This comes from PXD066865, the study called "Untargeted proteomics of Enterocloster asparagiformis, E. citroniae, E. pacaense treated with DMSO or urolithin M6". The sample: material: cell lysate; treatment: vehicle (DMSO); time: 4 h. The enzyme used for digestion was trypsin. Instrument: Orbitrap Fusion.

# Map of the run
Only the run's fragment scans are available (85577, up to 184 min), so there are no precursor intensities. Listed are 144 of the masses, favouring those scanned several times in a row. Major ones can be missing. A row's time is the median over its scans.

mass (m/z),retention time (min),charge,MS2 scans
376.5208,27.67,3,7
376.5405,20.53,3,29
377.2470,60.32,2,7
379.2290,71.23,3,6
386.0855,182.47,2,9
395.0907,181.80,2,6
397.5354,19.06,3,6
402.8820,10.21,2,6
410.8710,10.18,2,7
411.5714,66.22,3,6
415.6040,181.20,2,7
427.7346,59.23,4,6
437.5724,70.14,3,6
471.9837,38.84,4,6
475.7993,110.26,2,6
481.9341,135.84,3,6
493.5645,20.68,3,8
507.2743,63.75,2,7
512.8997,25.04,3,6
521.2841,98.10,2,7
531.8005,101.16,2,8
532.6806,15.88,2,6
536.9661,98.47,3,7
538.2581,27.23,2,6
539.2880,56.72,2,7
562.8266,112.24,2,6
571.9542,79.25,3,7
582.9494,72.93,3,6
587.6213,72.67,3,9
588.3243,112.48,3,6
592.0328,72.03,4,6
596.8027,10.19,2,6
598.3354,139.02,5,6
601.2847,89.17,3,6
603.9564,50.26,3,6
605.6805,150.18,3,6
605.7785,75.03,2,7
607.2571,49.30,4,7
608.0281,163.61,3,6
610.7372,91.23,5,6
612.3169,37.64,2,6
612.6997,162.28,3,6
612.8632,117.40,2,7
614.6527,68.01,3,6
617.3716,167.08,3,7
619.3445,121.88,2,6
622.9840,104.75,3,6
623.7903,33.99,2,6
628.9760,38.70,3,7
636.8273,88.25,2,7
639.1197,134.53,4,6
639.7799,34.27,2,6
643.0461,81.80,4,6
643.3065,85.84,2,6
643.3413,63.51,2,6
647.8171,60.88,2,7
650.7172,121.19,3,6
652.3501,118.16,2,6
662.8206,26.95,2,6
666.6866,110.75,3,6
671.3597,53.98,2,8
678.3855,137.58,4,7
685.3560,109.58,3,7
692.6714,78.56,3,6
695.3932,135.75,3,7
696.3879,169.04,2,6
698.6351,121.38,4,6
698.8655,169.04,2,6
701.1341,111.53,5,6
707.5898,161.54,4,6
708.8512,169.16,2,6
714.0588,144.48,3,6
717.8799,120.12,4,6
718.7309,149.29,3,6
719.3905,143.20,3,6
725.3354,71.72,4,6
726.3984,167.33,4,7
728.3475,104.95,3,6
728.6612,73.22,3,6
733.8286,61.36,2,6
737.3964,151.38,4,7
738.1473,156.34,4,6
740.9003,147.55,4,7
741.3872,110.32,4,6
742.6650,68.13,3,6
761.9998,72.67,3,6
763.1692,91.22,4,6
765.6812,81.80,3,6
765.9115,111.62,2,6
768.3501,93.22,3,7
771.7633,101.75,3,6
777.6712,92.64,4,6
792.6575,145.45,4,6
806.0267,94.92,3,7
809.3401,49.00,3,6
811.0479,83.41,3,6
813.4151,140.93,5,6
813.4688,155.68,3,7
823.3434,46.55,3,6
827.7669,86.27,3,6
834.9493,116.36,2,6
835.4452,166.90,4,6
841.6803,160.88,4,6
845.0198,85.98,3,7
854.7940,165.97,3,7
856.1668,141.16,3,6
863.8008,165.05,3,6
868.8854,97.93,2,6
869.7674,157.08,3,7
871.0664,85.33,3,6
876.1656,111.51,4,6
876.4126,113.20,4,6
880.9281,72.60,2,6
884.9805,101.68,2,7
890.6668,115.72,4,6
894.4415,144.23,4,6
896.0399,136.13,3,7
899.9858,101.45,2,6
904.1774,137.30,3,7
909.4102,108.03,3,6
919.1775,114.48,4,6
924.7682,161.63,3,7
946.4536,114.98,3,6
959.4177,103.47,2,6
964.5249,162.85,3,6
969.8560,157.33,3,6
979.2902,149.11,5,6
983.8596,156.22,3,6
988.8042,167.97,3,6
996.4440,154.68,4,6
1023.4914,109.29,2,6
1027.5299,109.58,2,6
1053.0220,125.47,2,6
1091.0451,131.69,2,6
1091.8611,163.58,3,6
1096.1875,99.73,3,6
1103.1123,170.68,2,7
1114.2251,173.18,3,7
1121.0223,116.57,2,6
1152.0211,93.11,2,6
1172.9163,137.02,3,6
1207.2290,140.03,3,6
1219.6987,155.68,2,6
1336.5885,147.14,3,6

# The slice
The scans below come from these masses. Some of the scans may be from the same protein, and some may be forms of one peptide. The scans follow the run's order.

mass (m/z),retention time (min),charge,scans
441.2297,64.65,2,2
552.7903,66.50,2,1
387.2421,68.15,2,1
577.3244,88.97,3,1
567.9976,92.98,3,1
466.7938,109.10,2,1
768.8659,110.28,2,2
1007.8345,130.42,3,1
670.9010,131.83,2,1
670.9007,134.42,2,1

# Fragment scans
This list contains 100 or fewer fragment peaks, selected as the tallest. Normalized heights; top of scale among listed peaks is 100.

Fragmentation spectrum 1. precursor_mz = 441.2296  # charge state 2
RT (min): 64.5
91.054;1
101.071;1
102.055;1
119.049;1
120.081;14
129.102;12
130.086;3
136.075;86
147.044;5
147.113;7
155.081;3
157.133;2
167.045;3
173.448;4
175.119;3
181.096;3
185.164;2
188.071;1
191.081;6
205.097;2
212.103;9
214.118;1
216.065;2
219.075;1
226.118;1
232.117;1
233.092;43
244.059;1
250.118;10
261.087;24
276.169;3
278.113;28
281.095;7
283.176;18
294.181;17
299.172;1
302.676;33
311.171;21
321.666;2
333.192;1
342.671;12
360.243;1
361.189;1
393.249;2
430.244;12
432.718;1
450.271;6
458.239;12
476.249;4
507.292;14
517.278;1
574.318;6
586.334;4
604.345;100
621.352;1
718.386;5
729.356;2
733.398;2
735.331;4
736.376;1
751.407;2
Fragment ions:
147.113,y1
294.181,y2
393.249,y3
450.271,y4
507.292,y5
604.345,y6
302.676,y6++
718.386,y7
278.113,b2
129.102,y1-H2O
130.086,y1-NH3
276.169,y2-H2O
261.087,b2-NH3
250.118,a2
432.718,precursor-NH3++
155.081,int PG
212.103,int NP
214.118,int GGV
311.171,int PGGV
361.189,int GGVF
458.239,int PGGVF
120.081,imm(F)
136.075,imm(Y)
Candidate peptides:
1. YNPGGVFK [near certain, 99%]
From: Diaminopimelate decarboxylase (WMQ36_16770, A0ABV1D8B2, Enterocloster hominis)

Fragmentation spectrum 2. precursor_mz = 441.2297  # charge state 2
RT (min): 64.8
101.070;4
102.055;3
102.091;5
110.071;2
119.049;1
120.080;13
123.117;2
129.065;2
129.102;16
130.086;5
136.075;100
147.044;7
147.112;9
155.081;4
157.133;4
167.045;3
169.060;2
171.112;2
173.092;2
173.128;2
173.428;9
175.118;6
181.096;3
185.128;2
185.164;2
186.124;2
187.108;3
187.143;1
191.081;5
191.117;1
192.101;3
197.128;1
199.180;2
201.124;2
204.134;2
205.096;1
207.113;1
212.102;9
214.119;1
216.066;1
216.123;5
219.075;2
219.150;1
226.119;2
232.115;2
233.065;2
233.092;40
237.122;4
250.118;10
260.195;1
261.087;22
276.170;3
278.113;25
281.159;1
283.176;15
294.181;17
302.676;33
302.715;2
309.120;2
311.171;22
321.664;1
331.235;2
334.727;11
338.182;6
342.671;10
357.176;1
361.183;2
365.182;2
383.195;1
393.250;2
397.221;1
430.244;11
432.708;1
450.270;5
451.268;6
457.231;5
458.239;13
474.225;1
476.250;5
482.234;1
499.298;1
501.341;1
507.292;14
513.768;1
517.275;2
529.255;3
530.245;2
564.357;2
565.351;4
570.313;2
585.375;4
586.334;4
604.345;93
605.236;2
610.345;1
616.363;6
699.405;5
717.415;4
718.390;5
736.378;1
The same precursor as scan 1 and at about the same time. The peaks in common include scan 1's y1, y2, y3, y4, y5, y6, y6++ and y7.
Fragment ions:
147.112,y1
294.181,y2
393.250,y3
450.270,y4
507.292,y5
604.345,y6
302.676,y6++
718.390,y7
278.113,b2
129.102,y1-H2O
130.086,y1-NH3
276.170,y2-H2O
261.087,b2-NH3
250.118,a2
155.081,int PG
212.102,int NP
214.119,int GGV
311.171,int PGGV
458.239,int PGGVF
120.080,imm(F)
136.075,imm(Y)
Candidate peptides:
1. YNPGGVFK [near certain, 99%]
From: Diaminopimelate decarboxylase (WMQ36_16770, A0ABV1D8B2, Enterocloster hominis)

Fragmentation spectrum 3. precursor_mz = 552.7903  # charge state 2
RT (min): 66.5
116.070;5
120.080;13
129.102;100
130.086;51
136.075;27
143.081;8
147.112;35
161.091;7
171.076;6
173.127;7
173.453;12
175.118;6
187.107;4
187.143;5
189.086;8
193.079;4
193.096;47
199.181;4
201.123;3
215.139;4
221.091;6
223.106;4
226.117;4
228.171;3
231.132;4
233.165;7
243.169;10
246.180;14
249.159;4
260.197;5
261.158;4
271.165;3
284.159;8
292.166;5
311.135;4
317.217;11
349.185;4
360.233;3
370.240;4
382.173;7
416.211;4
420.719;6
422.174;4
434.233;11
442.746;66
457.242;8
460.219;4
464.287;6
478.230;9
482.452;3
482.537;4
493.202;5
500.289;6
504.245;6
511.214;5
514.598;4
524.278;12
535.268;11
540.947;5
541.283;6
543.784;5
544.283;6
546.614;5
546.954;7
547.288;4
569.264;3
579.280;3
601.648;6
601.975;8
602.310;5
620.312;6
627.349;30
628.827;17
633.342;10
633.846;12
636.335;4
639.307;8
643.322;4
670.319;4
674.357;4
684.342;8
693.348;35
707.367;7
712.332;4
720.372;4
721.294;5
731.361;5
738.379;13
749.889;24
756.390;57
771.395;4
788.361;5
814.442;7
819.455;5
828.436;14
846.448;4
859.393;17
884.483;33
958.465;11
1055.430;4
Fragment ions:
147.112,y1
246.180,y2
317.217,y3
464.287,y4
627.349,y5
756.390,y6
884.483,y7
442.746,y7++
524.278,y8++
221.091,b2
349.185,b3
478.230,b4
788.361,b6
859.393,b7
958.465,b8
129.102,y1-H2O
130.086,y1-NH3
228.171,y2-H2O
738.379,y6-H2O
434.233,y7-NH3++
460.219,b4-H2O
193.096,a2
543.784,precursor-H2O++
292.166,int YK
311.135,int YF
382.173,int YFA
511.214,int EYFA
120.080,imm(F)
136.075,imm(Y)
544.283,precursor-H2O++ 13C
Candidate peptides:
1. GYKEYFAVK [near certain, 99%]
From: Diaminopimelate decarboxylase (WMQ36_16770, A0ABV1D8B2, Enterocloster hominis)

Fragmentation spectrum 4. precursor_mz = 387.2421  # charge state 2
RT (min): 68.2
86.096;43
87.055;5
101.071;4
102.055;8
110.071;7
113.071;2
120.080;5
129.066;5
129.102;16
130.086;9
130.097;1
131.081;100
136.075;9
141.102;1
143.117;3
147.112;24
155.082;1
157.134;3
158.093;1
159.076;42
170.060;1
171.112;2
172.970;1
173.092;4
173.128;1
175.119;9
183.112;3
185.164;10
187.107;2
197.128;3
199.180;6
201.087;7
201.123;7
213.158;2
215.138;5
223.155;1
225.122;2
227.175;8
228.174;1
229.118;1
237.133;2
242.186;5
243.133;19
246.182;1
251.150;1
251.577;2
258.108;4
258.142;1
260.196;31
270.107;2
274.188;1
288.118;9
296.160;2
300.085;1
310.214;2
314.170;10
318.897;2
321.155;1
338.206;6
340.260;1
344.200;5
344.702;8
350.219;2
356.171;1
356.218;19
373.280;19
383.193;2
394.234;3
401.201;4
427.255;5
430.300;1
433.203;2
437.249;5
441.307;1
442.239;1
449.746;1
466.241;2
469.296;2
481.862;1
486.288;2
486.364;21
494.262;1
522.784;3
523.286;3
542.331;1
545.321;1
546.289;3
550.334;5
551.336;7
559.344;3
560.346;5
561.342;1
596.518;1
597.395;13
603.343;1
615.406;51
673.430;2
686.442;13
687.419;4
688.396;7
Fragment ions:
147.112,y1
260.196,y2
373.280,y3
486.364,y4
615.406,y5
686.442,y6
159.076,b2
288.118,b3
401.201,b4
129.102,y1-H2O
130.086,y1-NH3
242.186,y2-H2O
597.395,y5-H2O
270.107,b3-H2O
383.193,b4-H2O
131.081,a2
173.092,int AE-CO
199.180,int LL-CO
201.087,int AE
215.138,int EL-CO
225.122,int EL-H2O
227.175,int LL
243.133,int EL
296.160,int AEL-H2O
314.170,int AEL
338.206,int ELL-H2O
340.260,int LLL
356.218,int ELL
427.255,int AELL
86.096,imm(L/I)
102.055,imm(E)
Candidate peptides:
1. SAELLLK [toss-up, 45%]
2. SAELLIK [toss-up, 45%]
From: Diaminopimelate decarboxylase (WMQ36_16770, A0ABV1D8B2, Enterocloster hominis)

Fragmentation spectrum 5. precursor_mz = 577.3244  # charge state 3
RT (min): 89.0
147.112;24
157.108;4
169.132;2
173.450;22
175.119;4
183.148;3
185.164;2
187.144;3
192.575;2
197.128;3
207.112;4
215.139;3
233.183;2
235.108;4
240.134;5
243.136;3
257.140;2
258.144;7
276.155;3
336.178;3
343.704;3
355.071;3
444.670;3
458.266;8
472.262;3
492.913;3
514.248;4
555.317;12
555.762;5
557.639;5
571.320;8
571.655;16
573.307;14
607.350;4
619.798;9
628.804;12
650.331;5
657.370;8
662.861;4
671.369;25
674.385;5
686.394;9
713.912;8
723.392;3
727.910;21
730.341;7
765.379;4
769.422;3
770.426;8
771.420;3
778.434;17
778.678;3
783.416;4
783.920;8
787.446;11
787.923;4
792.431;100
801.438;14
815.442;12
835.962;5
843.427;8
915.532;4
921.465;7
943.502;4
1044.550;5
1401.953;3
Fragment ions:
147.112,y1
276.155,y2
674.385,y5
915.532,y7
458.266,y7++
787.446,y13++
472.262,b4
573.307,b5
686.394,b6
343.704,b6++
815.442,b7
943.502,b8
671.369,b11++
727.910,b12++
792.431,b13++
258.144,y2-H2O
778.434,y13-H2O++
662.861,b11-NH3++
783.416,b13-H2O++
783.920,b13-NH3++
571.320,precursor-H2O+++
571.655,precursor-NH3+++
187.144,int TL-CO
197.128,int TL-H2O
215.139,int TL
243.136,int LE
Candidate peptides:
1. RPFATLEQLREIEK [near certain, 99%]
From: a variant or close relative of Diaminopimelate decarboxylase (WMQ36_16770, A0ABV1D8B2, Enterocloster hominis)

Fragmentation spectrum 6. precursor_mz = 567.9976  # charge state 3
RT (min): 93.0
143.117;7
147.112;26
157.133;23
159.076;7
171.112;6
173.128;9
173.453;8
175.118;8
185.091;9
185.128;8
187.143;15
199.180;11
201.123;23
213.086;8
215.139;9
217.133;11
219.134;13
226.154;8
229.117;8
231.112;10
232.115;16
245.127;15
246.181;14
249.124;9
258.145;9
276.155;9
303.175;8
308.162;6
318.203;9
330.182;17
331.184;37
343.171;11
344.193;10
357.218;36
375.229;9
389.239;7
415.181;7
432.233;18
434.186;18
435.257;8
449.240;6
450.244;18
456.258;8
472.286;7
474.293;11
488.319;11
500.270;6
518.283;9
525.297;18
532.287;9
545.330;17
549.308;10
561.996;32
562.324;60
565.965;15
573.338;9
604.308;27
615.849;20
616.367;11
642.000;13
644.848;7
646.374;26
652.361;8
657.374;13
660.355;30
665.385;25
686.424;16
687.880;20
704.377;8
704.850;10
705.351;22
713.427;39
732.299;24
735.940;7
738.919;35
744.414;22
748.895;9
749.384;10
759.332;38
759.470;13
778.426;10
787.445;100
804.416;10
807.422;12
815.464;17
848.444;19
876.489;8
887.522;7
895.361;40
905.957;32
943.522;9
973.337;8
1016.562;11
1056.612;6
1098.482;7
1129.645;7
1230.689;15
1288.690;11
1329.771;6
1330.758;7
Fragment ions:
147.112,y1
276.155,y2
389.239,y3
518.283,y4
646.374,y5
759.470,y6
887.522,y7
1016.562,y8
1129.645,y9
1230.689,y10
615.849,y10++
1329.771,y11
665.385,y11++
738.919,y12++
787.445,y13++
525.297,y13+++
226.154,b2
472.286,b4
573.338,b5
686.424,b6
815.464,b7
943.522,b8
1056.612,b9
657.374,b11++
258.145,y2-H2O
500.270,y4-H2O
435.257,y7-H2O++
561.996,precursor-H2O+++
562.324,precursor-NH3+++
344.193,int PFV
Candidate peptides:
1. KPFVTLEQLKEIEK [near certain, 99%]
From: Diaminopimelate decarboxylase (WMQ36_16770, A0ABV1D8B2, Enterocloster hominis)

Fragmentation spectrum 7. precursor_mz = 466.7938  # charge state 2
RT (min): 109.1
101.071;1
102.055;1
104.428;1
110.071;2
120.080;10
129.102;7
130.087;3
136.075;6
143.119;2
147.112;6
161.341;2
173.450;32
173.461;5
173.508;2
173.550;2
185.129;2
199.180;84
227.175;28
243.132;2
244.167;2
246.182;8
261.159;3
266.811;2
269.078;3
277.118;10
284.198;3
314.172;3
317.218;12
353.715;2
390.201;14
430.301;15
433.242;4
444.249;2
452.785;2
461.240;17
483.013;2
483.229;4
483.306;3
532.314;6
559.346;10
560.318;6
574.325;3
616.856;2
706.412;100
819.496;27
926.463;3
Fragment ions:
147.112,y1
246.182,y2
317.218,y3
430.301,y4
559.346,y5
706.412,y6
353.715,y6++
819.496,y7
227.175,b2
129.102,y1-H2O
130.087,y1-NH3
199.180,a2
185.129,int LA
243.132,int EL
261.159,int LF
277.118,int FE
284.198,int LAV
314.172,int ELA
390.201,int LFE
461.240,int FELA
102.055,imm(E)
120.080,imm(F)
Candidate peptides:
1. ILFELAVK [near certain, 99%]
From: Diaminopimelate decarboxylase (WMQ36_16770, A0ABV1D8B2, Enterocloster hominis)

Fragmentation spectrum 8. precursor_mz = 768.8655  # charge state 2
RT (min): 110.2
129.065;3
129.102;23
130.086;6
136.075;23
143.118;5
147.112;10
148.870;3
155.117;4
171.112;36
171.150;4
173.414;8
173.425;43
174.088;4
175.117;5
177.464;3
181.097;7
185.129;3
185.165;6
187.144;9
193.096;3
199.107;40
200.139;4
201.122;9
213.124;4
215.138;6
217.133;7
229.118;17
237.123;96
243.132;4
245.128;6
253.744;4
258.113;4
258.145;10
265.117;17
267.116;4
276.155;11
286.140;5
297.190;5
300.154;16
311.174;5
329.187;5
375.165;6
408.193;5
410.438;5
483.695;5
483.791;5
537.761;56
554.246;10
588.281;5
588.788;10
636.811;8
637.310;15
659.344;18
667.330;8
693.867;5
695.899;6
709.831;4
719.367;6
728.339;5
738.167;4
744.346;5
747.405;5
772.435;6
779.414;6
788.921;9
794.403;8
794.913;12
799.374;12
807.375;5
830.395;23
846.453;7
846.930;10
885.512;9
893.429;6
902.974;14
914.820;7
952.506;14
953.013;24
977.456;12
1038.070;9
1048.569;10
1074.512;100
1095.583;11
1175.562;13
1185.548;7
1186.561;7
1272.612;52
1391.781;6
Fragment ions:
147.112,y1
276.155,y2
554.246,y4
667.330,y5
830.395,y6
977.456,y7
1074.512,y8
537.761,y8++
1175.562,y9
588.281,y9++
1272.612,y10
636.811,y10++
265.117,b2
129.102,y1-H2O
130.086,y1-NH3
258.145,y2-H2O
709.831,y11-NH3++
237.123,a2
171.112,int PT-CO
181.097,int PT-H2O
199.107,int PT
217.133,int PF-CO
245.128,int PF
408.193,int PFY
136.075,imm(Y)
Candidate peptides:
1. TYPTPFYLYDEK [near certain, 99%]
From: Diaminopimelate decarboxylase (WMQ36_16770, A0ABV1D8B2, Enterocloster hominis)

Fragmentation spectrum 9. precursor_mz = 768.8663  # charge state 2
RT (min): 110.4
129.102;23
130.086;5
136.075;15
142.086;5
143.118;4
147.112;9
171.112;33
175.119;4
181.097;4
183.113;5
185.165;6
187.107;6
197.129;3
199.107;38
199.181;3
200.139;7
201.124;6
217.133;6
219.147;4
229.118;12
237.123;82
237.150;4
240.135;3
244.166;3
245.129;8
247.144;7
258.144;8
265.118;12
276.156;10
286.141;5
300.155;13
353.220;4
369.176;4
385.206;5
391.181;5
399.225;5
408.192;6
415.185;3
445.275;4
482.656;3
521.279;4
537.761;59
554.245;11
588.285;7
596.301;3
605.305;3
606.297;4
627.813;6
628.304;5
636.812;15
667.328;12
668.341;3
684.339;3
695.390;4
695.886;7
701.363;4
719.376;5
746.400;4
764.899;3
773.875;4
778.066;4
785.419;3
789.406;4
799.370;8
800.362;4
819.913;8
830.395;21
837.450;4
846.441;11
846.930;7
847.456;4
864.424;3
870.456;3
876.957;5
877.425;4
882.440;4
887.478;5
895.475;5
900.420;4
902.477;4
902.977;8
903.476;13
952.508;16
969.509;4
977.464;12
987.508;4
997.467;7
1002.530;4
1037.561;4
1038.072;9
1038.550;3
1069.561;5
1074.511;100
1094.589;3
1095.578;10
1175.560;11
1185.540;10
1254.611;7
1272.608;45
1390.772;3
The same precursor as scan 8 and at about the same time. Shared peaks include that scan's y6, y7, y8, y8++, y9, y9++, y10 and y10++.
Fragment ions:
147.112,y1
276.156,y2
391.181,y3
554.245,y4
667.328,y5
830.395,y6
977.464,y7
1074.511,y8
537.761,y8++
1175.560,y9
588.285,y9++
1272.608,y10
636.812,y10++
265.118,b2
129.102,y1-H2O
130.086,y1-NH3
258.144,y2-H2O
1254.611,y10-H2O
627.813,y10-H2O++
628.304,y10-NH3++
237.123,a2
171.112,int PT-CO
181.097,int PT-H2O
199.107,int PT
217.133,int PF-CO
245.129,int PF
408.192,int PFY
521.279,int PFYL
684.339,int PFYLY
719.376,int PTPFYL
799.370,int PFYLYD
136.075,imm(Y)
Candidate peptides:
1. TYPTPFYLYDEK [near certain, 99%]
From: Diaminopimelate decarboxylase (WMQ36_16770, A0ABV1D8B2, Enterocloster hominis)

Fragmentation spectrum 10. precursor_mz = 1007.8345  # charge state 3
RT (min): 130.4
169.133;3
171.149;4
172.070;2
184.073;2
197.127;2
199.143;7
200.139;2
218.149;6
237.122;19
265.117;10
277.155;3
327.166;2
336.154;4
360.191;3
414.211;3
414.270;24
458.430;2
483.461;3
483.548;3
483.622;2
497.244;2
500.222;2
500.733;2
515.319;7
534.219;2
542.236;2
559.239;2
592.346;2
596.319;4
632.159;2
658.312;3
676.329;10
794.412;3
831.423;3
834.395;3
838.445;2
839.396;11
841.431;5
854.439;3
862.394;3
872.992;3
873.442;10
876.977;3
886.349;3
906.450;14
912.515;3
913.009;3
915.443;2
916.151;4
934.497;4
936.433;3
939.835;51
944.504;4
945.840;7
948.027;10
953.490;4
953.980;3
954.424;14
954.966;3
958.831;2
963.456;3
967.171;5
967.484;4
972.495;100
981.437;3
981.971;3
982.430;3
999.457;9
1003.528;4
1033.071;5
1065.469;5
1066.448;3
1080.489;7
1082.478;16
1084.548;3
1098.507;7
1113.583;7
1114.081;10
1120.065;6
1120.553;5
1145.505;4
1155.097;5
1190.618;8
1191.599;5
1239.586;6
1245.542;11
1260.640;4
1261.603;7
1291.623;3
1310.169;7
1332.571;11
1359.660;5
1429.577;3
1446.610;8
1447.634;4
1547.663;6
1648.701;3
Fragment ions: no assignments
Candidate peptides: not identified

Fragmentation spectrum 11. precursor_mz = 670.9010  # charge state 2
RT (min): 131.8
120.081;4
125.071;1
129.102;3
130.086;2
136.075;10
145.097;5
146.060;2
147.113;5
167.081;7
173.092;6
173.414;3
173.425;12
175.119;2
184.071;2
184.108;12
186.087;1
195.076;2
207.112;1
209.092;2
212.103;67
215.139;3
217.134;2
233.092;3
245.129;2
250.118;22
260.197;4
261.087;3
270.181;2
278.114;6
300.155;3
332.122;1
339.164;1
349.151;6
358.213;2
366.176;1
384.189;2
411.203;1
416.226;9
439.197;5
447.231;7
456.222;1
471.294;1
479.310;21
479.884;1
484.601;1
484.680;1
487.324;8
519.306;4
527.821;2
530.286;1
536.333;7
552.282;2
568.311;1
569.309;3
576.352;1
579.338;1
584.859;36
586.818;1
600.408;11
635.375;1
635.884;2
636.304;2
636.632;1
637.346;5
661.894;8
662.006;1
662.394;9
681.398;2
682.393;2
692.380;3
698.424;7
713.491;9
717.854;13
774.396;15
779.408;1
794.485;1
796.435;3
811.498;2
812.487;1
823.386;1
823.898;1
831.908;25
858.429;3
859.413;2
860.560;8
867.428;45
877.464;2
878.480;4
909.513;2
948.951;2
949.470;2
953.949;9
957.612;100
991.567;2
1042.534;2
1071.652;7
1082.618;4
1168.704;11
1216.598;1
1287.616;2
Fragment ions:
147.113,y1
260.197,y2
487.324,y4
600.408,y5
713.491,y6
860.560,y7
957.612,y8
479.310,y8++
1071.652,y9
536.333,y9++
1168.704,y10
584.859,y10++
635.375,y11++
173.092,b2
384.189,b4
129.102,y1-H2O
130.086,y1-NH3
527.821,y9-NH3++
366.176,b4-H2O
145.097,a2
661.894,precursor-H2O++
184.108,int PN-CO
212.103,int PN
217.134,int PF-CO
245.129,int PF
358.213,int PFL
456.222,int PNPF
471.294,int PFLL
569.309,int PNPFL
682.393,int PNPFLL
698.424,int PFLLNI
120.081,imm(F)
662.394,precursor-H2O++ 13C
Candidate peptides:
1. ATPNPFLLNILK [toss-up, 50%]
2. ATPNPFLLNLLK [toss-up, 50%]
From: Diaminopimelate decarboxylase (WMQ36_16770, A0ABV1D8B2, Enterocloster hominis)

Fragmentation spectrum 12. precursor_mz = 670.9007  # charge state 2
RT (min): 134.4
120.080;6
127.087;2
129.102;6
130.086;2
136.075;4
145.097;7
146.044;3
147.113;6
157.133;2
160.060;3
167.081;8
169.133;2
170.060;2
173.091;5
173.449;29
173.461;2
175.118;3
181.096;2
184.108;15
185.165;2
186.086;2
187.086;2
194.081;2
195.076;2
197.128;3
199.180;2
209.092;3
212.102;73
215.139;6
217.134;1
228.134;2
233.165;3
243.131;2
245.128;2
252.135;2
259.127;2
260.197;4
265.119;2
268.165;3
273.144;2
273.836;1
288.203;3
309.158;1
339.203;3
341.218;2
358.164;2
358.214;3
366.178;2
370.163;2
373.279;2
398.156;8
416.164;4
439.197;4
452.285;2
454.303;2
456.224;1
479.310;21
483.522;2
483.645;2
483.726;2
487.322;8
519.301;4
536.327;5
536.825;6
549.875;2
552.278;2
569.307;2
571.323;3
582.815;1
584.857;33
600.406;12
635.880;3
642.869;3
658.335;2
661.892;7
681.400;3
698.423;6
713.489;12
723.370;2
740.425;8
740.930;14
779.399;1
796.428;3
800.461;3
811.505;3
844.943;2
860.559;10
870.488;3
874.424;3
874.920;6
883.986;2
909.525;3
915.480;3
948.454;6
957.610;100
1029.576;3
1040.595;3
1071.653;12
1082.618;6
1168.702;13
Fragment ions:
147.113,y1
260.197,y2
373.279,y3
487.322,y4
600.406,y5
713.489,y6
860.559,y7
957.610,y8
479.310,y8++
1071.653,y9
536.327,y9++
1168.702,y10
584.857,y10++
173.091,b2
129.102,y1-H2O
130.086,y1-NH3
252.135,b3-H2O
366.178,b4-H2O
723.370,b7-H2O
145.097,a2
661.892,precursor-H2O++
184.108,int PN-CO
212.102,int PN
217.134,int PF-CO
228.134,int LN
245.128,int PF
341.218,int LLN
358.214,int PFL
454.303,int LLNI
456.224,int PNPF
569.307,int PNPFL
698.423,int PFLLNI
120.080,imm(F)
536.825,y9++ 13C
Candidate peptides:
1. ATPNPFLLNILK [toss-up, 50%]
2. ATPNPFLLNLLK [toss-up, 50%]
From: Diaminopimelate decarboxylase (WMQ36_16770, A0ABV1D8B2, Enterocloster hominis)

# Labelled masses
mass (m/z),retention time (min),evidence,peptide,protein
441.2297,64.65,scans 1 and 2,YNPGGVFK,Diaminopimelate decarboxylase (A0ABV1D8B2)
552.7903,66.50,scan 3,GYKEYFAVK,Diaminopimelate decarboxylase (A0ABV1D8B2)
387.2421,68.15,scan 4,SAELLLK (I or L uncertain),Diaminopimelate decarboxylase (A0ABV1D8B2)
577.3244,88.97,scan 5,RPFATLEQLREIEK,a variant or close relative of Diaminopimelate decarboxylase (A0ABV1D8B2)
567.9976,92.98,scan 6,KPFVTLEQLKEIEK,Diaminopimelate decarboxylase (A0ABV1D8B2)
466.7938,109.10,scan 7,ILFELAVK,Diaminopimelate decarboxylase (A0ABV1D8B2)
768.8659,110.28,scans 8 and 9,TYPTPFYLYDEK,Diaminopimelate decarboxylase (A0ABV1D8B2)
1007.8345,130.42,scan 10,no label,-
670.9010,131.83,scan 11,ATPNPFLLNILK (I or L uncertain),Diaminopimelate decarboxylase (A0ABV1D8B2)
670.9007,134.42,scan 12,ATPNPFLLNILK (I or L uncertain),Diaminopimelate decarboxylase (A0ABV1D8B2)

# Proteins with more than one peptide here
- Scans 1, 2, 3, 4, 5, 6, 7, 8, 9, 11 and 12: 8 peptides of Diaminopimelate decarboxylase (WMQ36_16770, A0ABV1D8B2, Enterocloster hominis) or of its close relatives.